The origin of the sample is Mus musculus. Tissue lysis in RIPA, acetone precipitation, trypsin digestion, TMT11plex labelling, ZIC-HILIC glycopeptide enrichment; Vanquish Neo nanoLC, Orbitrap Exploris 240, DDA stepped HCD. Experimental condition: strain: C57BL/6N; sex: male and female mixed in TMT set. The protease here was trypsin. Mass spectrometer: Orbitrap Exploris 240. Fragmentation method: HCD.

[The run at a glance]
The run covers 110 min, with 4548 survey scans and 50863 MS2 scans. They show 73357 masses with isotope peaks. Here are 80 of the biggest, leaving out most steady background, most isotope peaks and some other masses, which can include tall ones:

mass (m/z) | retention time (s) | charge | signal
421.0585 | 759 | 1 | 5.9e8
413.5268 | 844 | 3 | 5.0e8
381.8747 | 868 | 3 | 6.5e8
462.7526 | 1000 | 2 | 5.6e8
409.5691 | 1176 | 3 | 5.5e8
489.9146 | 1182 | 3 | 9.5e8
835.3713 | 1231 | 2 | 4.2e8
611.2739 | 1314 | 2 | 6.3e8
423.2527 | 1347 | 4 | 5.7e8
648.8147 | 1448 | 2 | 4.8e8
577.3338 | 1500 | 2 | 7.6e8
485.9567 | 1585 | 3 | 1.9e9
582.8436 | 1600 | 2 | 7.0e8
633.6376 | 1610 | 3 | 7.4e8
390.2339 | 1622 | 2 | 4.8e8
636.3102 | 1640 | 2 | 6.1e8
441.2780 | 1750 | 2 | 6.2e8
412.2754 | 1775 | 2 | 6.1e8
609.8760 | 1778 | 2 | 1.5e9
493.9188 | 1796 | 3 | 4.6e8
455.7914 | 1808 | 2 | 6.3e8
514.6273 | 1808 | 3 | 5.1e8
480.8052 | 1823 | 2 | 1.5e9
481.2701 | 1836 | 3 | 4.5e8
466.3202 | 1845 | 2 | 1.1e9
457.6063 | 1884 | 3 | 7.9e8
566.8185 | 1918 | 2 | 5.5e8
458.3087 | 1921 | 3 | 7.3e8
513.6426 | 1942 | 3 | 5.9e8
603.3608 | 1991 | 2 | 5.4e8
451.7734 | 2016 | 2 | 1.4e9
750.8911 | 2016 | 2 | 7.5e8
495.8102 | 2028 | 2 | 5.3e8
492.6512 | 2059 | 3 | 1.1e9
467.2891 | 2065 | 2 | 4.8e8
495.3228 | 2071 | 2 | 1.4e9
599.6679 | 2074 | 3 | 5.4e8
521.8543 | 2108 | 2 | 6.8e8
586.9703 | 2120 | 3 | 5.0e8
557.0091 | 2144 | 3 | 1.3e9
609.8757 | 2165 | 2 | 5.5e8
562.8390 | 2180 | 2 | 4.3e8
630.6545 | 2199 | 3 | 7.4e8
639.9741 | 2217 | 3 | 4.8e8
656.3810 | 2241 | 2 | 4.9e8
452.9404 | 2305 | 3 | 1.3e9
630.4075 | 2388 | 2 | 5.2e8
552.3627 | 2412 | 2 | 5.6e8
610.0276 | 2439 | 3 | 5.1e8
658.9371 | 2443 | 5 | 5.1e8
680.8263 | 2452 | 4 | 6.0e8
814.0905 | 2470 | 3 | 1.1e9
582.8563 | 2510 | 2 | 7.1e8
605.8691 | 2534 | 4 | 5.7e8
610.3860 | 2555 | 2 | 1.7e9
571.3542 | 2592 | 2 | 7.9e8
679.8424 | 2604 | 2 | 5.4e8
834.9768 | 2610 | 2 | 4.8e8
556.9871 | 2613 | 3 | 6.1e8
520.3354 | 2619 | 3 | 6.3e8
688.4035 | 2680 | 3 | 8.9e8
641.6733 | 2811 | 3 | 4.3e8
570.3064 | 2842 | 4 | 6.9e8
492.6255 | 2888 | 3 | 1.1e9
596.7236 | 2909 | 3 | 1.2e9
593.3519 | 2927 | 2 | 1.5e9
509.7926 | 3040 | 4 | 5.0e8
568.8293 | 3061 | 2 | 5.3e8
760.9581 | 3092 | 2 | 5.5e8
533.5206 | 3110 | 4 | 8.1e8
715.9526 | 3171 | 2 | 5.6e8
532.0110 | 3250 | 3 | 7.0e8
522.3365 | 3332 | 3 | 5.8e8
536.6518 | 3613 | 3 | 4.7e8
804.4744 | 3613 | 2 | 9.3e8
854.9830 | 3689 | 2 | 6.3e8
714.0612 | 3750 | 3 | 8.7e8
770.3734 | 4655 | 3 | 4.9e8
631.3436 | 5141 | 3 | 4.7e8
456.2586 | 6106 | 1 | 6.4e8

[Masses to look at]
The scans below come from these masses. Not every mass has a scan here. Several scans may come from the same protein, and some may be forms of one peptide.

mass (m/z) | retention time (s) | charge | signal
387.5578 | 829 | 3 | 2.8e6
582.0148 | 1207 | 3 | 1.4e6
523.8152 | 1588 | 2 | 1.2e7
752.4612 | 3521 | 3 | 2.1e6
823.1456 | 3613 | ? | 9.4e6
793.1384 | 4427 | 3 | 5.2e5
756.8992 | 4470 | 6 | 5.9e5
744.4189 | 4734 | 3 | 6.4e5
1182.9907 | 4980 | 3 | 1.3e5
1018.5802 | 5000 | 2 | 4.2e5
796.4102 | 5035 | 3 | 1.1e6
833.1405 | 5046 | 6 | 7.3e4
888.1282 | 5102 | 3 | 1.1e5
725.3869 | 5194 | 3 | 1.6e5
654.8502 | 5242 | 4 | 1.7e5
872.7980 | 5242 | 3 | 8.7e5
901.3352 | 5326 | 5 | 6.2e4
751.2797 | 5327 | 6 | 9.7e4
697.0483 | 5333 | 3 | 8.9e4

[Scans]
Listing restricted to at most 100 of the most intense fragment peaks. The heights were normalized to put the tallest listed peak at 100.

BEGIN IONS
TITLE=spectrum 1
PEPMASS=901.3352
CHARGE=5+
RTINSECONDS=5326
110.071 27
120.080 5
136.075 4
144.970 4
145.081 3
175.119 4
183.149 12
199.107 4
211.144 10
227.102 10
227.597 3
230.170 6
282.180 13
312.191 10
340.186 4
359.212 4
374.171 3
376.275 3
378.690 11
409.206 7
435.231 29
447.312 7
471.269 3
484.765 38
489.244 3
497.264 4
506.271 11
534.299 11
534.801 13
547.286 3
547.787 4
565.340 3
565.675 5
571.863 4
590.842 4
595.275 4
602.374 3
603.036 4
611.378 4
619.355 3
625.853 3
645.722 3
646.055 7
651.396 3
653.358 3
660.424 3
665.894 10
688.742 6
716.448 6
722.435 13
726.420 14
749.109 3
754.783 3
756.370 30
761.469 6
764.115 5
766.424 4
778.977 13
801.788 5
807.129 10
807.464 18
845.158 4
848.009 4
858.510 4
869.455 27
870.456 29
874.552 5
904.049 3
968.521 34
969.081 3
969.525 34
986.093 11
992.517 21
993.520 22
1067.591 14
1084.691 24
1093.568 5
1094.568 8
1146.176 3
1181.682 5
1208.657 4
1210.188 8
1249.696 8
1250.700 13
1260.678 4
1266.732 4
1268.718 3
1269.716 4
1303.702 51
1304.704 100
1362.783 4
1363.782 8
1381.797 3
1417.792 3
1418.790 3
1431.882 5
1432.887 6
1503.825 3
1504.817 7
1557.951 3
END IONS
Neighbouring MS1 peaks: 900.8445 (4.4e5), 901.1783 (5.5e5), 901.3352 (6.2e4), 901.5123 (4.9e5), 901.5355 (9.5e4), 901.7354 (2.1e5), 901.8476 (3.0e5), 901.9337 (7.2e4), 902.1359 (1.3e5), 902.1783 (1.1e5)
Candidate sequences:
1. [TMT6plex]-K[TMT6plex]IAELEMGLLHLQQNIEIPEISLPIHPIITNVAK[TMT6plex] [very high, 99%]
Source protein: Cytoplasmic dynein 1 heavy chain 1 (Dync1h1, Q9JHU4)
Fragment assignments: imm(H) at 110.071 | cleaved tag at 230.170 | int(EIP) at 340.186 | int(LEM) at 374.171 | y1 at 376.275 | y2 at 447.312 | b11+++ at 565.340 | b11+++ M+1 at 565.675 | b6++ at 571.863 | y9-H2O++ at 602.374 | b12+++ at 603.036 | y9++ at 611.378 | b13+++ at 645.722 | y4 at 660.424 | b8++ at 665.894 | y11++ at 716.448 | b9++ at 722.435 | b15+++ at 726.420 | y5 at 761.469 | b16+++ at 764.115 | b10++ at 778.977 | b17+++ at 807.129 | b17+++ M+1 at 807.464 | y6 at 874.552 | b12++ at 904.049 | y16++ at 986.093 | y8 at 1084.691 | b17++ at 1210.188 | b18++ at 1266.732 | y11 at 1431.882 | y11 M+1 at 1432.887

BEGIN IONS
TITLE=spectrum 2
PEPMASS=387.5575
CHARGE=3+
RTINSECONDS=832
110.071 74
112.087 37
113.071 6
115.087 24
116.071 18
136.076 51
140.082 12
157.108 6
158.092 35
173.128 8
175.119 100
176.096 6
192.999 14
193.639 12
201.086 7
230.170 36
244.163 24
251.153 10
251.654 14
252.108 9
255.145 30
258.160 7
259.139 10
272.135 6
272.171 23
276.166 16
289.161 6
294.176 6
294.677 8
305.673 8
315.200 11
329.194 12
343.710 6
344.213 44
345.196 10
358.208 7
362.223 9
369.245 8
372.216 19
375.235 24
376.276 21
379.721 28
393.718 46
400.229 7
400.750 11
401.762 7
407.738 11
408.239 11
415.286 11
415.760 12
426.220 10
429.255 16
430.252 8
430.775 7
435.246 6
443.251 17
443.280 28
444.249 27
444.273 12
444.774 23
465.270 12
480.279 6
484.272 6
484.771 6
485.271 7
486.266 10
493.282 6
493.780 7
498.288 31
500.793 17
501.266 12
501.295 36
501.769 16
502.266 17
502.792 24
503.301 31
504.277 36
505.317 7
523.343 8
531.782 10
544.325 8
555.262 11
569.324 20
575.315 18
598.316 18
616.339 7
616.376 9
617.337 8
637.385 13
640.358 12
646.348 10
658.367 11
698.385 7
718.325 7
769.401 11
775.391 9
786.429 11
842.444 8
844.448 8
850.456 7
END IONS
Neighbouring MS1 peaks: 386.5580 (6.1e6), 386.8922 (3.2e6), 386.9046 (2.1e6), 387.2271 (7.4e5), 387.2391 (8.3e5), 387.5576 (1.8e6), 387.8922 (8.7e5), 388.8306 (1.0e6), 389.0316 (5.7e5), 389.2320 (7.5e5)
Candidate sequences:
1. [TMT6plex]-REAAEVTR [very high, 99%]
Source protein: Cytoplasmic dynein 1 heavy chain 1 (Dync1h1, Q9JHU4)
Fragment assignments: imm(R-NH3) at 112.087 | y1-H2O at 157.108 | y1-NH3 at 158.092 | y1 at 175.119 | b1++ at 193.639 | cleaved tag at 230.170 | b2++ at 258.160 | y2-NH3 at 259.139 | y2 at 276.166 | b4++ at 329.194 | y3-NH3 at 358.208 | y3 at 375.235 | b5++ at 393.718 | b6++ at 443.251 | b7-H2O++ at 484.771 | b7-H2O++ M+1 at 485.271 | y4-H2O at 486.266 | b7++ at 493.780 | b2-NH3 at 498.288 | y4 at 504.277 | b3-NH3 at 569.324 | y5 at 575.315 | b4-NH3 at 640.358 | y6 at 646.348 | b5-NH3 at 769.401 | y7 at 775.391 | b5 at 786.429

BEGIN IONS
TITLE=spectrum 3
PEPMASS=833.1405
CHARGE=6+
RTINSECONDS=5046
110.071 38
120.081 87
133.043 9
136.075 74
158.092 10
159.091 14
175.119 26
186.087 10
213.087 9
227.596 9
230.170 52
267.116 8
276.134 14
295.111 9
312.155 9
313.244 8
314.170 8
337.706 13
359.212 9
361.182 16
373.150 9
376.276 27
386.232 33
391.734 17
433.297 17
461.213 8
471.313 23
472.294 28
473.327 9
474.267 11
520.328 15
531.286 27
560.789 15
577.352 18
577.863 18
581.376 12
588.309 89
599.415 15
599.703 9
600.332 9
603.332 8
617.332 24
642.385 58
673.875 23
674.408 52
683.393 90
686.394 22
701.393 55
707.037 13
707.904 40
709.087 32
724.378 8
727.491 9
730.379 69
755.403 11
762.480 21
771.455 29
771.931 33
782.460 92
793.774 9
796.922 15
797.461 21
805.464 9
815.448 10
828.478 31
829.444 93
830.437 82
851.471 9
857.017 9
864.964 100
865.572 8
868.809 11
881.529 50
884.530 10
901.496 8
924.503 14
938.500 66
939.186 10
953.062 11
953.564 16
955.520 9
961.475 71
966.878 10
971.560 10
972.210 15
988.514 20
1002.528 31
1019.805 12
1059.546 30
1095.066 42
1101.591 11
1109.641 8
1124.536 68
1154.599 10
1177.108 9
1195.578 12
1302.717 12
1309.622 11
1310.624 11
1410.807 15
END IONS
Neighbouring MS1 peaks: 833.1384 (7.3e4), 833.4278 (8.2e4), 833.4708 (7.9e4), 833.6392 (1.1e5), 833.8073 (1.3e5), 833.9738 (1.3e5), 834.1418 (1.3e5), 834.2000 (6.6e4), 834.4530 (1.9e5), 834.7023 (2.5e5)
Candidate sequences:
1. [TMT6plex]-VAAPDVVVPTLDTVRHEALLYTWLAEHK[TMT6plex]PLVLC[Carbamidomethyl]GPPGSGK[TMT6plex] [high, 90%]
Source protein: Cytoplasmic dynein 1 heavy chain 1 (Dync1h1, Q9JHU4)
Fragment assignments: imm(H) at 110.071 | imm(C(cam)) at 133.043 | imm(Y) at 136.075 | imm(W) at 159.091 | cleaved tag at 230.170 | int(PDV) at 312.155 | int(DVV) at 314.170 | y5++ at 337.706 | y1 at 376.276 | y6++ at 386.232 | y2 at 433.297 | b3 at 471.313 | y3 at 520.328 | y4 at 577.352 | y5 at 674.408 | b5 at 683.393 | y6 at 771.455 | b6 at 782.460 | y7 at 828.478 | b7 at 881.529 | y13++ at 884.530 | y14++ at 953.062 | y14++ M+1 at 953.564 | y8 at 988.514 | y9 at 1101.591 | y17++ at 1109.641 | y12 at 1410.807
Further peaks fit a co-eluting peptide: [TMT6plex]-EQPLDEEMK[TMT6plex]EAFQNAYLELGGLGER/4 at m/z 831.93, with y1 at 175.119 | y3 at 361.182 | y4 at 474.267 | y5 at 531.286 | y6 at 588.309 | y7 at 701.393 | y8 at 830.437

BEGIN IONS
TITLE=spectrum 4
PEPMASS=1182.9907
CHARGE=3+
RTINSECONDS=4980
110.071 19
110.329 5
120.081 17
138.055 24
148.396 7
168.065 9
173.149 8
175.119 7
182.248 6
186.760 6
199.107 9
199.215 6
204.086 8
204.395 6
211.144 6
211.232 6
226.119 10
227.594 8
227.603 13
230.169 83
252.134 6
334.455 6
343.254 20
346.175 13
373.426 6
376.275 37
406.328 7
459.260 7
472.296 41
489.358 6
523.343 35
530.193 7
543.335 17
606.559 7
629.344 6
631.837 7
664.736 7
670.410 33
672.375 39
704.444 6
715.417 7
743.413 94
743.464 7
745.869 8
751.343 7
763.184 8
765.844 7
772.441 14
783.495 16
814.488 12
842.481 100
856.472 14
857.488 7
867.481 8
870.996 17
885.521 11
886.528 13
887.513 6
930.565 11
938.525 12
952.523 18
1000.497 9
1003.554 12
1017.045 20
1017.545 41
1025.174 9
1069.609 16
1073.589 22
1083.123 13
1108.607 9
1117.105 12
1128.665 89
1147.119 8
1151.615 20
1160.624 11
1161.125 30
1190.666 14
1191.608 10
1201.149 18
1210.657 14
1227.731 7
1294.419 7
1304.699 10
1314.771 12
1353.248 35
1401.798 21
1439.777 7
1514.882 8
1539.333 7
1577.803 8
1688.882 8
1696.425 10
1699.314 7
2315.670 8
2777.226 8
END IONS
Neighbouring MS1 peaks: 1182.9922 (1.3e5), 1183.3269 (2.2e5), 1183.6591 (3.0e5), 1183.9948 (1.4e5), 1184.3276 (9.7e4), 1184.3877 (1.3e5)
Candidate sequences:
1. [TMT6plex]-LEAEAVPEVSEK[TMT6plex]YEISSVPTFLFFK[TMT6plex] [very high, 99%]
Source protein: Glutaredoxin-3 (Glrx3, Q9CQM9)
Fragment assignments: imm(F) at 120.081 | int(PT) at 199.107 | cleaved tag at 230.169 | b1 at 343.254 | int(PTF) at 346.175 | y1 at 376.275 | int(PTFL) at 459.260 | b2 at 472.296 | y2 at 523.343 | b3 at 543.335 | y3 at 670.410 | b4 at 672.375 | a5 at 715.417 | b5 at 743.413 | y4 at 783.495 | a6 at 814.488 | b6 at 842.481 | b12++ at 870.996 | y5 at 930.565 | b13++ at 952.523 | b14++ at 1017.045 | b14++ M+1 at 1017.545 | b15++ at 1073.589 | b16++ at 1117.105 | y7 at 1128.665 | b17-H2O++ at 1151.615 | b17++ at 1160.624 | y16++ at 1190.666 | b18-H2O++ at 1201.149 | y8 at 1227.731 | y9 at 1314.771 | y19++ at 1353.248 | y10 at 1401.798 | y11 at 1514.882

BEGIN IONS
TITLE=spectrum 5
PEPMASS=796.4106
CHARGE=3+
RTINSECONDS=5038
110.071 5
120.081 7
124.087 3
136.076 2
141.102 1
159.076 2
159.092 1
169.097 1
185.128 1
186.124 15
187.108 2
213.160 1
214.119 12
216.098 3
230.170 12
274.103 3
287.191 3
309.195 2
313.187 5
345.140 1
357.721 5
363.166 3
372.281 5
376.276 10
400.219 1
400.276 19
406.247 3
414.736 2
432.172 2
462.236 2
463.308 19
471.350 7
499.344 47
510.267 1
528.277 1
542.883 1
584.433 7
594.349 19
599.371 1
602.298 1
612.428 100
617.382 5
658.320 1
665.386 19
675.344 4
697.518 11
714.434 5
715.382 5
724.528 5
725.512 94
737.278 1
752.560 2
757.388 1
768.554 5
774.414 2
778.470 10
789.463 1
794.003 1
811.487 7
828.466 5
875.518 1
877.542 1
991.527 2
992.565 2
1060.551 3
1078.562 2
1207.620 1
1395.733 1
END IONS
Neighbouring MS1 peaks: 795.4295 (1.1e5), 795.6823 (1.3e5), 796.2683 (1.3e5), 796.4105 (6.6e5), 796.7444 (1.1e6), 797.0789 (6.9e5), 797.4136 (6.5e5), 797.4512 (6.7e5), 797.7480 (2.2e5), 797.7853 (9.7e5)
Candidate sequences:
1. NVVSQFVSSMSASADVLAMSK[TMT6plex] [very high, 99%]
Source protein: Cytochrome b-c1 complex subunit Rieske, mitochondrial (Uqcrfs1, Q9CR68)
Fragment assignments: imm(F) at 120.081 | a2 at 186.124 | b2 at 214.119 | cleaved tag at 230.170 | int(SAD) at 274.103 | b3 at 313.187 | int(ASAD) at 345.140 | int(SQF) at 363.166 | y1 at 376.276 | b4 at 400.219 | int(VSQF) at 462.236 | y2 at 463.308 | b5-H2O at 510.267 | b5 at 528.277 | y3 at 594.349 | b6-NH3 at 658.320 | y4 at 665.386 | b6 at 675.344 | b7-NH3 at 757.388 | b7 at 774.414 | y5 at 778.470 | y6 at 877.542 | y7 at 992.565

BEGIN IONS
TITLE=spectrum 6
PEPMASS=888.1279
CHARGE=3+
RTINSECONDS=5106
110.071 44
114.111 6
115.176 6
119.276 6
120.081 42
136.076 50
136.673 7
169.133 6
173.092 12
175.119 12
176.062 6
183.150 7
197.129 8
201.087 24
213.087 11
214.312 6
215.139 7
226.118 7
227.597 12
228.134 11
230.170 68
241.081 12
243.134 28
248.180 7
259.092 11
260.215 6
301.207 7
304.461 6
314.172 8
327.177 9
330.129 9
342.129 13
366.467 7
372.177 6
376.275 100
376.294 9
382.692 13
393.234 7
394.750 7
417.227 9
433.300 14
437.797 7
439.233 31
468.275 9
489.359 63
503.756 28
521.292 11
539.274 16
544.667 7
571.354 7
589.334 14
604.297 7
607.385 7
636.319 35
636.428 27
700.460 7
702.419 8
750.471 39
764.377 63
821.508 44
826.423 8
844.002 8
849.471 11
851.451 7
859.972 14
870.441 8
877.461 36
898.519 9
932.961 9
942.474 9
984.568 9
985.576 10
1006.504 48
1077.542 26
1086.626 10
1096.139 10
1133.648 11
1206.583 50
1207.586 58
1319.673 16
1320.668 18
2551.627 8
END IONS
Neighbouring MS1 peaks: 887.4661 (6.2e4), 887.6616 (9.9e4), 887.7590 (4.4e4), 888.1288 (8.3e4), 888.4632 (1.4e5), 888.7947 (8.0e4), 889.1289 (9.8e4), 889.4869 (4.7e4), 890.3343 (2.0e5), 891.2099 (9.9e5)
Candidate sequences:
1. [TMT6plex]-YQDQLEAEIEETYANFIK[TMT6plex] [very high, 99%]
Source protein: Atlastin-2 (Atl2, Q6PA06)
Fragment assignments: imm(F) at 120.081 | imm(Y) at 136.076 | int(EA-CO) at 173.092 | int(EA) at 201.087 | int(LE-CO) at 215.139 | cleaved tag at 230.170 | int(EE-H2O) at 241.081 | int(LE) at 243.134 | int(EE) at 259.092 | int(LEA) at 314.172 | int(EAE) at 330.129 | int(EIE) at 372.177 | y1 at 376.275 | b1 at 393.234 | y2 at 489.359 | b2 at 521.292 | b3 at 636.319 | y3 at 636.428 | y4 at 750.471 | b4 at 764.377 | y5 at 821.508 | a5 at 849.471 | b5 at 877.461 | y6 at 984.568 | y6 M+1 at 985.576 | b6 at 1006.504 | b7 at 1077.542 | b8 at 1206.583 | b8 M+1 at 1207.586 | b9 at 1319.673 | b9 M+1 at 1320.668

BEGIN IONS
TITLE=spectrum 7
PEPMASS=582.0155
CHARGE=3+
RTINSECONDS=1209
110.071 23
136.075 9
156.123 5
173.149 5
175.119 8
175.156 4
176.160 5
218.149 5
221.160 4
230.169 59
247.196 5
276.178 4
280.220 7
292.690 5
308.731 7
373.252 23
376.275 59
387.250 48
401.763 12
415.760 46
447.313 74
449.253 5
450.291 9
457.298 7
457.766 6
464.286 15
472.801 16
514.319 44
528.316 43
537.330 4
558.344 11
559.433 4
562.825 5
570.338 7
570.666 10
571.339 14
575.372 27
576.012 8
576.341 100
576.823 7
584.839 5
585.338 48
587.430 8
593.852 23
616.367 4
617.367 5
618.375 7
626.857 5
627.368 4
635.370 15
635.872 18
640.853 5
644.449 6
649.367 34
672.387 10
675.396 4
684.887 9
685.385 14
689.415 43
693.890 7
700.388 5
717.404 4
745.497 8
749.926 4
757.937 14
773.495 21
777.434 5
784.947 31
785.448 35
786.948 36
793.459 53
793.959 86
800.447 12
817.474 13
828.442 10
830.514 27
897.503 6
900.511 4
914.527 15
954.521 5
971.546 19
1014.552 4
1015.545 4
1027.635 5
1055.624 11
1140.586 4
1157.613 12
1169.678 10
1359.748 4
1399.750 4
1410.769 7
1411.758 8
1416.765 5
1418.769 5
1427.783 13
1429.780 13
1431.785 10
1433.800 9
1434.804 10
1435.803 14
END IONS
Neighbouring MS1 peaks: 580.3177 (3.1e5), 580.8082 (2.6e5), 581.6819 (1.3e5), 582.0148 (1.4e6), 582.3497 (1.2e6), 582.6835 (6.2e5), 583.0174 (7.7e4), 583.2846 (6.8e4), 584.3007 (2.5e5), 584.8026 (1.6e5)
Candidate sequences:
1. [TMT6plex]-K[TMT6plex]GEGPQNQAK[TMT6plex] [very high, 99%]
Source protein: Ribosome-binding protein 1 (Rrbp1, Q99PL5)
Fragment assignments: cleaved tag at 230.169 | y1 at 376.275 | b3++ at 387.250 | b4++ at 415.760 | y2 at 447.313 | y6-NH3++ at 449.253 | y6++ at 457.766 | b5++ at 464.286 | b6++ at 528.316 | y3-NH3 at 558.344 | a1 at 559.433 | y3 at 575.372 | precursor-H2O+++ at 576.012 | precursor-NH3+++ at 576.341 | b7-NH3++ at 576.823 | b7++ at 585.338 | b1 at 587.430 | b8-NH3++ at 640.853 | b2 at 644.449 | b8++ at 649.367 | y4-NH3 at 672.387 | b9++ at 684.887 | b9++ M+1 at 685.385 | y4 at 689.415 | a3 at 745.497 | b3 at 773.495 | y5-NH3 at 800.447 | y5 at 817.474 | b4 at 830.514 | y6-NH3 at 897.503 | y6 at 914.527 | y7-NH3 at 954.521 | y7 at 971.546 | a6 at 1027.635 | b6 at 1055.624 | y9-NH3 at 1140.586 | y9 at 1157.613 | b7 at 1169.678

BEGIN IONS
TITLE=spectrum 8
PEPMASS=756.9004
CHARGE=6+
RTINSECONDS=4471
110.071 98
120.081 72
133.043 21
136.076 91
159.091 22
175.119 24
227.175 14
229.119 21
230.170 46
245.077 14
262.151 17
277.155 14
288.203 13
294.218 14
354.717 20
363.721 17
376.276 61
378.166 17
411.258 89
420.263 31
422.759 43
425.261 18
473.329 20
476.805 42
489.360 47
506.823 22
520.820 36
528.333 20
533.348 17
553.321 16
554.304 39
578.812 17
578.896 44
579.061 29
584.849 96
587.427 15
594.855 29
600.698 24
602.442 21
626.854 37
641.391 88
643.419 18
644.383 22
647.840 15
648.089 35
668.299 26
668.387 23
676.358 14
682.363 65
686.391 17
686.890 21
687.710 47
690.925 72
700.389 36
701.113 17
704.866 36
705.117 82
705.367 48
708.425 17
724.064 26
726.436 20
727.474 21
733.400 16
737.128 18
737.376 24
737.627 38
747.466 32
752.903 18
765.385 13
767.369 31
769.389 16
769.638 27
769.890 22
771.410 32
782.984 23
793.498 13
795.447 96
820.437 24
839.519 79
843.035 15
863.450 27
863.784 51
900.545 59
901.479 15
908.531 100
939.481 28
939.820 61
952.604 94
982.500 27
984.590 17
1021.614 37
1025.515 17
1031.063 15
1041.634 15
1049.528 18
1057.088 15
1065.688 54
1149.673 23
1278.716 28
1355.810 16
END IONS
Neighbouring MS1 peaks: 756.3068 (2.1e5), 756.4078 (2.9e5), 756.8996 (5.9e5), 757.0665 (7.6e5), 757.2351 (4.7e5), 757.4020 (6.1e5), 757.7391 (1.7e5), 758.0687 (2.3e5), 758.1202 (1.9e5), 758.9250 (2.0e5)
Candidate sequences:
1. [TMT6plex]-K[TMT6plex]PC[Carbamidomethyl]PVQIVLAHEDDHNFELDEEALEQILLQEHIR [very high, 99%]
Source protein: Atlastin-2 (Atl2, Q6PA06)
Fragment assignments: imm(H) at 110.071 | imm(F) at 120.081 | imm(C(cam)) at 133.043 | y1 at 175.119 | cleaved tag at 230.170 | y2 at 288.203 | b1++ at 294.218 | b3++ at 422.759 | y3 at 425.261 | b5++ at 520.820 | y4 at 554.304 | b6++ at 584.849 | b1 at 587.427 | b7++ at 641.391 | y5 at 682.363 | b14+++ at 687.710 | b8++ at 690.925 | b15+++ at 733.400 | b9++ at 747.466 | b16+++ at 771.410 | b10++ at 782.984 | y6 at 795.447 | b17+++ at 820.437 | b18+++ at 863.450 | b18+++ M+1 at 863.784 | y7 at 908.531 | b20+++ at 939.481 | b20+++ M+1 at 939.820 | b21+++ at 982.500 | y8 at 1021.614 | b22+++ at 1025.515 | b14++ at 1031.063 | y9 at 1149.673 | y10 at 1278.716

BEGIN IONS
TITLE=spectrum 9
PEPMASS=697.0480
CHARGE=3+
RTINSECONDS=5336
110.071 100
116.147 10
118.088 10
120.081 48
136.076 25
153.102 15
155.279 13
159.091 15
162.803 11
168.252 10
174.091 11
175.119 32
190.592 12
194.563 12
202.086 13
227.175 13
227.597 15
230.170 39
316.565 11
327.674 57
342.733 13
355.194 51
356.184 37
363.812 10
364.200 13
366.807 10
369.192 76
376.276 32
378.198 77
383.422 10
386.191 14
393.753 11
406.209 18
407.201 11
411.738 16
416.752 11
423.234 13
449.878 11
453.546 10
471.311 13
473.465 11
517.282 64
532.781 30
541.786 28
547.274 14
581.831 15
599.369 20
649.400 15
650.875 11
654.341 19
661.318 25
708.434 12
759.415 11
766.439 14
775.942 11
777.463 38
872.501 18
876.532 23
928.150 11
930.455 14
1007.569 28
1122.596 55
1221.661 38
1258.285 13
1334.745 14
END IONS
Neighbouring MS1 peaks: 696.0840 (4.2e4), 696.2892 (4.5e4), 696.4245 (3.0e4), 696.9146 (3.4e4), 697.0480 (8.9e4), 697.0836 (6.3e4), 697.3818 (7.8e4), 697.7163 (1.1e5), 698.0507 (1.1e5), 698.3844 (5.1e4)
Candidate sequences:
1. [TMT6plex]-SAEHTLVDMVQLLFTR [very high, 99%]
Source protein: Golgi-specific brefeldin A-resistance guanine nucleotide exchange factor 1 (Gbf1, Q6DFZ1)
Fragment assignments: imm(H) at 110.071 | imm(F) at 120.081 | y1 at 175.119 | int(LL) at 227.175 | cleaved tag at 230.170 | b4++ at 327.674 | b5-H2O++ at 369.192 | b5++ at 378.198 | y3-NH3 at 406.209 | y3 at 423.234 | b3 at 517.282 | b8-H2O++ at 532.781 | b8++ at 541.786 | y5 at 649.400 | b4 at 654.341 | y6 at 777.463 | y7 at 876.532 | y8 at 1007.569 | y9 at 1122.596 | y10 at 1221.661 | y11 at 1334.745

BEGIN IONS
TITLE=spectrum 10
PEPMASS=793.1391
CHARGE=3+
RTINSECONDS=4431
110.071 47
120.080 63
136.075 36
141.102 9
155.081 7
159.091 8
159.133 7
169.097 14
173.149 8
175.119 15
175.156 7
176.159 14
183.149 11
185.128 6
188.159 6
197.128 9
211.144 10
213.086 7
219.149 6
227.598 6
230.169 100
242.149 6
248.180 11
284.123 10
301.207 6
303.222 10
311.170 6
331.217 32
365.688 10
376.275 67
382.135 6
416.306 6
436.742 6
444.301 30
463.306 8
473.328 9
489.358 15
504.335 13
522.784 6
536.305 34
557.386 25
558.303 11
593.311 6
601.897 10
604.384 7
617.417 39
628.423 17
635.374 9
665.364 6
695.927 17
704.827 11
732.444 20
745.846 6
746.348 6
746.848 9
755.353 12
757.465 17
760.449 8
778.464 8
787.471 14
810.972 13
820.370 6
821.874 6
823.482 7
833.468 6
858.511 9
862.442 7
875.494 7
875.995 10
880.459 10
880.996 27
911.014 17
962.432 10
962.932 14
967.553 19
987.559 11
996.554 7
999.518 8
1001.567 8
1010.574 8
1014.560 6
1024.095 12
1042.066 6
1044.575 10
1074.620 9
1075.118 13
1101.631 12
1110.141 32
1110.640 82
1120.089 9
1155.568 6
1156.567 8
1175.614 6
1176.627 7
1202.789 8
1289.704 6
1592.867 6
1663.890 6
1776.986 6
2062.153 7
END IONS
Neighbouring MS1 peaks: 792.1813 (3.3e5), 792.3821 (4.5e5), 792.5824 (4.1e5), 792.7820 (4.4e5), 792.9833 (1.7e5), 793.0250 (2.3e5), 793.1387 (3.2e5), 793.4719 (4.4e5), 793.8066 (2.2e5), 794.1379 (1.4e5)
Candidate sequences:
1. [TMT6plex]-TILAETEGMLK[TMT6plex]DLQK[TMT6plex] [very high, 99%]
Source protein: Ribosome-binding protein 1 (Rrbp1, Q99PL5)
Fragment assignments: cleaved tag at 230.169 | a1 at 303.222 | b1 at 331.217 | y1 at 376.275 | a2 at 416.306 | b2 at 444.301 | y2 at 504.335 | b3 at 557.386 | y6++ at 601.897 | y3 at 617.417 | b4 at 628.423 | y8++ at 695.927 | y4 at 732.444 | b5 at 757.465 | y9++ at 760.449 | y10++ at 810.972 | b11++ at 823.482 | b6 at 858.511 | y11++ at 875.494 | y11++ M+1 at 875.995 | b12++ at 880.996 | y12++ at 911.014 | y13++ at 967.553 | b7 at 987.559 | b14++ at 1001.567 | y14++ at 1024.095 | b8 at 1044.575 | b9 at 1175.614 | b9 M+1 at 1176.627 | y6 at 1202.789

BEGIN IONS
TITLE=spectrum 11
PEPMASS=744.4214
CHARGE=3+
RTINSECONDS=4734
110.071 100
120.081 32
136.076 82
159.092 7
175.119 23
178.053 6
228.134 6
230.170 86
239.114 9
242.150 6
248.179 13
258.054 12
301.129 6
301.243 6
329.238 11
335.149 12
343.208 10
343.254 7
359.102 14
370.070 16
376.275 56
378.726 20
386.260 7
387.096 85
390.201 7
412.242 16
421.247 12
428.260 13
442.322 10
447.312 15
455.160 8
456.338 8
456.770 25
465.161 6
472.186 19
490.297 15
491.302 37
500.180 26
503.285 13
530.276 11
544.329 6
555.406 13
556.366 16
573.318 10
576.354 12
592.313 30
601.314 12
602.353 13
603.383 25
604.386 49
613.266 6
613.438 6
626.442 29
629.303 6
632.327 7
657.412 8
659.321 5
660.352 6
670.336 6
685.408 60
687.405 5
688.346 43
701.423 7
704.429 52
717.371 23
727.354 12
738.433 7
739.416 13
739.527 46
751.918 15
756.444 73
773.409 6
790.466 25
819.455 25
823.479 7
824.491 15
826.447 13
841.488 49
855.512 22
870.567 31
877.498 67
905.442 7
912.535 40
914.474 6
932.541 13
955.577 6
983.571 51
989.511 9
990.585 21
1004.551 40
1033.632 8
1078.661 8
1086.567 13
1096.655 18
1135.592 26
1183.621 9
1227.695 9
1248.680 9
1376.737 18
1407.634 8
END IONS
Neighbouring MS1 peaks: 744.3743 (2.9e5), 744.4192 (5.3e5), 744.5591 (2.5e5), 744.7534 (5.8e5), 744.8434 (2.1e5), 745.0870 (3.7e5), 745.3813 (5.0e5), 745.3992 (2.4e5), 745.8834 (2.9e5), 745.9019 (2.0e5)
Candidate sequences:
1. [TMT6plex]-VLNEAVGALMYHTITLTR [very high, 99%]
Source protein: C-terminal-binding protein 1 (Ctbp1, O88712)
Fragment assignments: imm(H) at 110.071 | imm(Y) at 136.076 | y1 at 175.119 | int(LN) at 228.134 | cleaved tag at 230.170 | int(HT) at 239.114 | int(GAL) at 242.150 | int(YH) at 301.129 | a1 at 301.243 | b1 at 329.238 | y7-H2O++ at 412.242 | y7++ at 421.247 | b2 at 442.322 | y4 at 490.297 | b3 at 556.366 | y5 at 603.383 | a4 at 657.412 | b4 at 685.408 | y6-NH3 at 687.405 | y6 at 704.429 | b5-H2O at 738.433 | b5-NH3 at 739.416 | b5 at 756.444 | y7-H2O at 823.479 | y7 at 841.488 | b6 at 855.512 | b7 at 912.535 | a8 at 955.577 | b8 at 983.571 | y8 at 1004.551 | b9 at 1096.655 | y9 at 1135.592 | b10 at 1227.695 | y10 at 1248.680 | y12 at 1376.737

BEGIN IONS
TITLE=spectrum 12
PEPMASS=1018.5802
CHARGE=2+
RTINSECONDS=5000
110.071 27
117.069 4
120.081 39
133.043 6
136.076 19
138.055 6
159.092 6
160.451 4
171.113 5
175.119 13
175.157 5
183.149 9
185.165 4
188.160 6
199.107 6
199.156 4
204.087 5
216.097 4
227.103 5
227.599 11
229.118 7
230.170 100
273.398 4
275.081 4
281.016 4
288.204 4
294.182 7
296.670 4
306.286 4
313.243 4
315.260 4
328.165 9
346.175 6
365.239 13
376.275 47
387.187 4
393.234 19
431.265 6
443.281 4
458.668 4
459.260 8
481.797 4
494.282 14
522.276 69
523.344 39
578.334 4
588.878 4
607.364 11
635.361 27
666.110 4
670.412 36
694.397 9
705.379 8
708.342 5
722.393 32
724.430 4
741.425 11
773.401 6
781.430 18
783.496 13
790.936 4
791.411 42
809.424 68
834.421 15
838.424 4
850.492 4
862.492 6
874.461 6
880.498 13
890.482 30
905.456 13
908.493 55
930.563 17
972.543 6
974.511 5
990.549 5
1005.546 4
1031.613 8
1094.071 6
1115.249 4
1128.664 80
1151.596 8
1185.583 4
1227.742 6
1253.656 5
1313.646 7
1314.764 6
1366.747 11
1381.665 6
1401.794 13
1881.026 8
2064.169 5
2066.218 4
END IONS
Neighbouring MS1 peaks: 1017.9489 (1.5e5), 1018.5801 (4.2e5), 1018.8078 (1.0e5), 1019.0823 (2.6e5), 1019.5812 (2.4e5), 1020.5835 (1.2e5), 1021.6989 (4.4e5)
Against scan 4, the neutral mass is about 1510.80 Da lighter. The peaks in common include that scan's y2, y3, y4, y5, y7, y8, y9 and y10.
Candidate sequences:
1. [TMT6plex]-YEISSVPTFLFFK[TMT6plex] [very high, 99%]
Source protein: Glutaredoxin-3 (Glrx3, Q9CQM9)
Fragment assignments: imm(F) at 120.081 | imm(Y) at 136.076 | int(PT-CO) at 171.113 | int(PT) at 199.107 | cleaved tag at 230.170 | int(PTF-H2O) at 328.165 | int(PTF) at 346.175 | a1 at 365.239 | y1 at 376.275 | b1 at 393.234 | int(PTFL) at 459.260 | a2 at 494.282 | b2 at 522.276 | y2 at 523.344 | a3 at 607.364 | b3 at 635.361 | y3 at 670.412 | a4 at 694.397 | b4 at 722.393 | a5 at 781.430 | y4 at 783.496 | b5-H2O at 791.411 | b5 at 809.424 | a6 at 880.498 | b6-H2O at 890.482 | b6 at 908.493 | y5 at 930.563 | b7 at 1005.546 | y6 at 1031.613 | y7 at 1128.664 | y8 at 1227.742 | b9 at 1253.656 | y9 at 1314.764 | b10 at 1366.747 | y10 at 1401.794

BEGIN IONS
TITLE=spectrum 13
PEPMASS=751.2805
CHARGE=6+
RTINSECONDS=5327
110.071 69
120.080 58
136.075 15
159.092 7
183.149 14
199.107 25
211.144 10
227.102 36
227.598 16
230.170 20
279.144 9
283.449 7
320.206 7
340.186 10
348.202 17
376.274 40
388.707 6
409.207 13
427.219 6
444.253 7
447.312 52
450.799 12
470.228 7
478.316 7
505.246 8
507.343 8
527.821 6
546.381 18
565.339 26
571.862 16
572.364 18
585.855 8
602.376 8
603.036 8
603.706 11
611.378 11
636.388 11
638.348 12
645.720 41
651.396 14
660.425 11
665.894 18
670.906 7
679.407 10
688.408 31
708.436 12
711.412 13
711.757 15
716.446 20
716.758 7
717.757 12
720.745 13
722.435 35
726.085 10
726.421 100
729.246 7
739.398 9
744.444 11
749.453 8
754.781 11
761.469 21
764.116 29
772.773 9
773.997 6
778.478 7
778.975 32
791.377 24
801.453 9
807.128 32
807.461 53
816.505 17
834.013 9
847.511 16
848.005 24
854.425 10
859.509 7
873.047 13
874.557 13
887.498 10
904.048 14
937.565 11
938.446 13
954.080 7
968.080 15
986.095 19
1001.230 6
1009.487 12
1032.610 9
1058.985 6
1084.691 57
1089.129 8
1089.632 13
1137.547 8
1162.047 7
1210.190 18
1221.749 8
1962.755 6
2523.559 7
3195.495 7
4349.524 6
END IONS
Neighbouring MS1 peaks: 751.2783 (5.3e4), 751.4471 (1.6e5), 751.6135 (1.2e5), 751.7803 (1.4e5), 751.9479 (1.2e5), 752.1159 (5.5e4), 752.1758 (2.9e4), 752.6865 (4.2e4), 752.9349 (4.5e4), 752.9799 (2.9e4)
Same neutral mass as scan 1, in a different charge state and at about the same time. Recurring here: scan 1's y2, y4, y5, y6, y8, y9++, y11++ and y16++.
Candidate sequences:
1. [TMT6plex]-K[TMT6plex]IAELEMGLLHLQQNIEIPEISLPIHPIITNVAK[TMT6plex] [very high, 99%]
Source protein: Cytoplasmic dynein 1 heavy chain 1 (Dync1h1, Q9JHU4)
Fragment assignments: imm(H) at 110.071 | int(IP-CO) at 183.149 | int(PE-CO) at 199.107 | int(IP) at 211.144 | int(PE) at 227.102 | cleaved tag at 230.170 | int(EIP) at 340.186 | int(PIH) at 348.202 | y1 at 376.274 | int(PEIS) at 427.219 | y2 at 447.312 | b4++ at 450.799 | b5++ at 507.343 | y3 at 546.381 | b11+++ at 565.339 | b6++ at 571.862 | b6++ M+1 at 572.364 | y9-H2O++ at 602.376 | b12+++ at 603.036 | y9++ at 611.378 | b13+++ at 645.720 | y4 at 660.425 | b8++ at 665.894 | b14+++ at 688.408 | y11++ at 716.446 | b9++ at 722.435 | b15+++ at 726.421 | y5-NH3 at 744.444 | y5 at 761.469 | b16+++ at 764.116 | b10++ at 778.975 | b17+++ at 807.128 | b17+++ M+1 at 807.461 | y13++ at 816.505 | b11++ at 847.511 | y14++ at 873.047 | y6 at 874.557 | b12++ at 904.048 | y15++ at 937.565 | b13++ at 968.080 | y16++ at 986.095 | y8 at 1084.691 | b15++ at 1089.129 | b15++ M+1 at 1089.632 | b17++ at 1210.190 | y9 at 1221.749

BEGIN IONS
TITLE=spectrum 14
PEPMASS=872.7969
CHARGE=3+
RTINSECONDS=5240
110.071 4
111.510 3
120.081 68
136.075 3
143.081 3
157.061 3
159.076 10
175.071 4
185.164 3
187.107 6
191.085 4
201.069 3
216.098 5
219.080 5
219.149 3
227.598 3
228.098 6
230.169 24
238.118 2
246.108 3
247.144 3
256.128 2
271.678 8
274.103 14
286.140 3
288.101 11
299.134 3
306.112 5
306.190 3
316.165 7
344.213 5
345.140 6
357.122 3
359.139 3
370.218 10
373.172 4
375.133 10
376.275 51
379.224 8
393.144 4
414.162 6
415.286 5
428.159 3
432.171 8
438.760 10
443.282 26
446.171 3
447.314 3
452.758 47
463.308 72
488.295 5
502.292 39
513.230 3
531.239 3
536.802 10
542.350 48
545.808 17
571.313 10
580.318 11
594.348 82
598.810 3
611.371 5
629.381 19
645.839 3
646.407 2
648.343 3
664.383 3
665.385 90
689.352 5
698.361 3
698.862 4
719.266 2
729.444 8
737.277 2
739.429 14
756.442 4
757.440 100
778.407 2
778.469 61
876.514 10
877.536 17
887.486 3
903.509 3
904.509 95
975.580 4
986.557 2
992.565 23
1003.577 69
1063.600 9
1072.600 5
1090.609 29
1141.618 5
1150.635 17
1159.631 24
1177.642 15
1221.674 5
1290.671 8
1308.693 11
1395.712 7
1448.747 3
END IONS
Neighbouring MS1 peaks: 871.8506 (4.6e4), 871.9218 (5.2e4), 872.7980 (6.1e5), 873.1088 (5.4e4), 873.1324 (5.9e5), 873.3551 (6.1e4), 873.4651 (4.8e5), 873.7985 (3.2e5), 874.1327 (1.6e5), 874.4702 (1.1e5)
Compared with scan 5, the neutral mass is about 229.16 Da heavier. Recurring here: scan 5's y1, y2, y3, y4, y5, y6 and y7. Shifted by that mass: that scan's b2 to 443.282, b3 to 542.350, b4 to 629.381, b5 to 757.440, b6 to 904.509.
Candidate sequences:
1. [TMT6plex]-NVVSQFVSSMSASADVLAMSK[TMT6plex] [very high, 99%]
Source protein: Cytochrome b-c1 complex subunit Rieske, mitochondrial (Uqcrfs1, Q9CR68)
Fragment assignments: imm(F) at 120.081 | int(SS-H2O) at 157.061 | int(SA) at 159.076 | int(SS) at 175.071 | int(VS) at 187.107 | int(SM-CO) at 191.085 | int(SM-H2O) at 201.069 | int(SQ) at 216.098 | int(SM) at 219.080 | int(FV-CO) at 219.149 | int(SAS-H2O) at 228.098 | cleaved tag at 230.169 | int(SAS) at 246.108 | int(FV) at 247.144 | int(SAD) at 274.103 | int(ADV) at 286.140 | int(SSM-H2O) at 288.101 | int(SSM) at 306.112 | b1 at 344.213 | int(ASAD) at 345.140 | int(SADV) at 373.172 | y1 at 376.275 | int(SSMS) at 393.144 | a2 at 415.286 | b2 at 443.282 | y2 at 463.308 | b3 at 542.350 | y3 at 594.348 | b4-H2O at 611.371 | b4 at 629.381 | y4 at 665.385 | a5 at 729.444 | b5-H2O at 739.429 | b5 at 757.440 | y5 at 778.469 | a6 at 876.514 | y6 at 877.536 | b6-NH3 at 887.486 | b6 at 904.509 | a7 at 975.580 | b7-NH3 at 986.557 | y7 at 992.565 | b7 at 1003.577 | y8 at 1063.600 | b8-H2O at 1072.600 | b8 at 1090.609 | y9 at 1150.635 | b9-H2O at 1159.631 | b9 at 1177.642 | y10 at 1221.674 | b10-H2O at 1290.671 | b10 at 1308.693 | b11 at 1395.712 | b12-H2O at 1448.747

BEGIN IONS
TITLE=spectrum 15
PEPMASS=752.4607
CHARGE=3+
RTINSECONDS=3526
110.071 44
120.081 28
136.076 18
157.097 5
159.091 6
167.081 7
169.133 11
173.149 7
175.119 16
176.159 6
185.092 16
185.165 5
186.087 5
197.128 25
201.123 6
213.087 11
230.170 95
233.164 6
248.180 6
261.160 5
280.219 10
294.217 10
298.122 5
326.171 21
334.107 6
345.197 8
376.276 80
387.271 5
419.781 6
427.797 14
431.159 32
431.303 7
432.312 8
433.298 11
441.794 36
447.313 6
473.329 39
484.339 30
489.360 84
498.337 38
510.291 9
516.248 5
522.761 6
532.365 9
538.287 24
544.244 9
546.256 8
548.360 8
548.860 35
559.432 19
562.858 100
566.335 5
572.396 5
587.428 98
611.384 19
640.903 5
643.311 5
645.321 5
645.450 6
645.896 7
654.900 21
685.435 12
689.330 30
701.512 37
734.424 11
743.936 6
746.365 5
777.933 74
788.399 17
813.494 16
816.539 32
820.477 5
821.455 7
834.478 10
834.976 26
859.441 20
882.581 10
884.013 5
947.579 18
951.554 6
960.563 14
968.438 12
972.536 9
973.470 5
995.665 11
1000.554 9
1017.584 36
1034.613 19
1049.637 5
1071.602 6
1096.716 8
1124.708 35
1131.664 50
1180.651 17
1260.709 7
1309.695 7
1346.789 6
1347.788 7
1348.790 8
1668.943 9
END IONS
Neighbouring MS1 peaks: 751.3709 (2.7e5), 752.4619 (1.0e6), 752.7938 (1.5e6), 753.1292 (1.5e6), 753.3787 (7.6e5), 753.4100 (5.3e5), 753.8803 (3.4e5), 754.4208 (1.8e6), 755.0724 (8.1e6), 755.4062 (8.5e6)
Candidate sequences:
1. [TMT6plex]-K[TMT6plex]PPTLEPSMDIVLK[TMT6plex] [very high, 99%]
Source protein: Ribosome-binding protein 1 (Rrbp1, Q99PL5)
Fragment assignments: int(PS-CO) at 157.097 | int(PS-H2O) at 167.081 | int(PS) at 185.092 | cleaved tag at 230.170 | b1++ at 294.217 | int(SMD) at 334.107 | y1 at 376.276 | int(PSMD) at 431.159 | b4++ at 441.794 | y2 at 489.360 | b5++ at 498.337 | int(PPTLE) at 538.287 | int(PSMDI) at 544.244 | a1 at 559.432 | b6++ at 562.858 | y8++ at 566.335 | b1 at 587.428 | b7++ at 611.384 | int(PSMDIV) at 643.311 | b8-H2O++ at 645.896 | b8++ at 654.900 | y4 at 701.512 | b10++ at 777.933 | y5 at 816.539 | b11++ at 834.478 | y13++ at 834.976 | b4 at 882.581 | b12++ at 884.013 | y6 at 947.579 | b5 at 995.665 | y7-NH3 at 1017.584 | y7 at 1034.613 | a6 at 1096.716 | b6 at 1124.708 | y8 at 1131.664 | y9 at 1260.709 | y13 at 1668.943

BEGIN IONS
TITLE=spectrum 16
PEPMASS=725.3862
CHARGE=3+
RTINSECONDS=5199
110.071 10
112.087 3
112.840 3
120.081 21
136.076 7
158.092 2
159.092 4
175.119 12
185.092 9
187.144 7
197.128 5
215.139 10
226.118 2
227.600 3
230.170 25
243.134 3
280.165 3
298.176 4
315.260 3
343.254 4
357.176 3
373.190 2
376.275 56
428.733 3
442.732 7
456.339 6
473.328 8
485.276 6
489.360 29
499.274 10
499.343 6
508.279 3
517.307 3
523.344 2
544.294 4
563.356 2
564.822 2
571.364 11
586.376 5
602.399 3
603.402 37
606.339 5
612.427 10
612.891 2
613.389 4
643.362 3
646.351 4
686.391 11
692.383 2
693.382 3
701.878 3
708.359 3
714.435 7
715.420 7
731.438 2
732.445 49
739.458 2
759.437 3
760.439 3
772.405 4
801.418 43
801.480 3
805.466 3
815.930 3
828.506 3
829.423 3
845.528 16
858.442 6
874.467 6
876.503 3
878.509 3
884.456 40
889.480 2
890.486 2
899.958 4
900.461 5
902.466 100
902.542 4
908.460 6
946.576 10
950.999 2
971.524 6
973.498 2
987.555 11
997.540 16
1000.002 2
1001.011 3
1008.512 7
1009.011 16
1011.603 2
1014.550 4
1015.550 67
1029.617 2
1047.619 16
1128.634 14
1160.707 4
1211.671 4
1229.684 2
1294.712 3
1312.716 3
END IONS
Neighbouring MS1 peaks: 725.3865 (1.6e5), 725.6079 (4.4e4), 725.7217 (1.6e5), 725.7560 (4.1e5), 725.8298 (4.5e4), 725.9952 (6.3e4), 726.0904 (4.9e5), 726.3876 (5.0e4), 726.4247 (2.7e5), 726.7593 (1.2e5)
Candidate sequences:
1. [TMT6plex]-ANEVEQMIRDLEASIAR [high, 90%]
Source protein: Cytoplasmic dynein 1 heavy chain 1 (Dync1h1, Q9JHU4)
Fragment assignments: imm(R-NH3) at 112.087 | y1-NH3 at 158.092 | y1 at 175.119 | cleaved tag at 230.170 | y8-H2O++ at 428.733 | y5 at 517.307 | b3 at 544.294 | b4 at 643.362 | y6 at 646.351 | y12++ at 701.878 | b10++ at 708.359 | y7 at 759.437 | b5 at 772.405 | y14++ at 815.930 | b12++ at 829.423 | y8 at 874.467 | b6 at 900.461 | b14++ at 908.460
Further peaks fit a co-eluting peptide: [TMT6plex]-ILDDDTIITTLENLK[TMT6plex]/3 at m/z 725.76, with y1 at 376.275 | b2 at 456.339 | y2 at 489.360 | b3 at 571.364 | y3 at 603.402 | b4 at 686.391 | y4 at 732.445 | b5 at 801.418 | y5 at 845.528 | b6 at 902.466 | y6 at 946.576 | b7 at 1015.550 | y7 at 1047.619 | b8 at 1128.634 | y8 at 1160.707 | b9 at 1229.684

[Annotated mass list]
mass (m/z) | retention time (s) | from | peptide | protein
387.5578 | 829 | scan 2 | [TMT6plex]-REAAEVTR | Dync1h1
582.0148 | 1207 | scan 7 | [TMT6plex]-K[TMT6plex]GEGPQNQAK[TMT6plex] | Rrbp1
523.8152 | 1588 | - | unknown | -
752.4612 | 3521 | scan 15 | [TMT6plex]-K[TMT6plex]PPTLEPSMDIVLK[TMT6plex] | Rrbp1
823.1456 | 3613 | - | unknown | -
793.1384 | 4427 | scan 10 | [TMT6plex]-TILAETEGMLK[TMT6plex]DLQK[TMT6plex] | Rrbp1
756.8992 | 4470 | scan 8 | [TMT6plex]-K[TMT6plex]PC[Carbamidomethyl]PVQIVLAHEDDHNFELDEEALEQILLQEHIR | Atl2
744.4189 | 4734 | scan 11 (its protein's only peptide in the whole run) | [TMT6plex]-VLNEAVGALMYHTITLTR | Ctbp1 (rests on one peptide)
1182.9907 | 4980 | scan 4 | [TMT6plex]-LEAEAVPEVSEK[TMT6plex]YEISSVPTFLFFK[TMT6plex] | Glrx3
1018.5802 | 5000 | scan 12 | [TMT6plex]-YEISSVPTFLFFK[TMT6plex] | Glrx3
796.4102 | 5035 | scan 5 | NVVSQFVSSMSASADVLAMSK[TMT6plex] | Uqcrfs1
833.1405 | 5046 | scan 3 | [TMT6plex]-VAAPDVVVPTLDTVRHEALLYTWLAEHK[TMT6plex]PLVLC[Carbamidomethyl]GPPGSGK[TMT6plex] | Dync1h1
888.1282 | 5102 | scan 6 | [TMT6plex]-YQDQLEAEIEETYANFIK[TMT6plex] | Atl2
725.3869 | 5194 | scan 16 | [TMT6plex]-ANEVEQMIRDLEASIAR | Dync1h1
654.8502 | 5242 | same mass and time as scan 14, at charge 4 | [TMT6plex]-NVVSQFVSSMSASADVLAMSK[TMT6plex] | Uqcrfs1
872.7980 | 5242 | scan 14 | [TMT6plex]-NVVSQFVSSMSASADVLAMSK[TMT6plex] | Uqcrfs1
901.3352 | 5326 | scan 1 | [TMT6plex]-K[TMT6plex]IAELEMGLLHLQQNIEIPEISLPIHPIITNVAK[TMT6plex] | Dync1h1
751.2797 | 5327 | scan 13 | [TMT6plex]-K[TMT6plex]IAELEMGLLHLQQNIEIPEISLPIHPIITNVAK[TMT6plex] | Dync1h1
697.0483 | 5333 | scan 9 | [TMT6plex]-SAEHTLVDMVQLLFTR | Gbf1

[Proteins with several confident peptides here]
- Scans 1, 2, 3, 13 and 16: 4 peptides of Cytoplasmic dynein 1 heavy chain 1 (Dync1h1, Q9JHU4). These scans cover residues 183-216, 2560-2599, 3428-3444 and 3773-3780 of its 4644 residues.
- Scans 4 and 12: 2 peptides of Glutaredoxin-3 (Glrx3, Q9CQM9). These scans cover residues 70-94 of its 337 residues.
- Scans 6 and 8: 2 peptides of Atlastin-2 (Atl2, Q6PA06). These scans cover residues 57-90 and 444-461 of its 583 residues.
- Scans 7, 10 and 15: 3 peptides of Ribosome-binding protein 1 (Rrbp1, Q99PL5). These scans cover residues 662-671, 1299-1312 and 1332-1346 of its 1605 residues.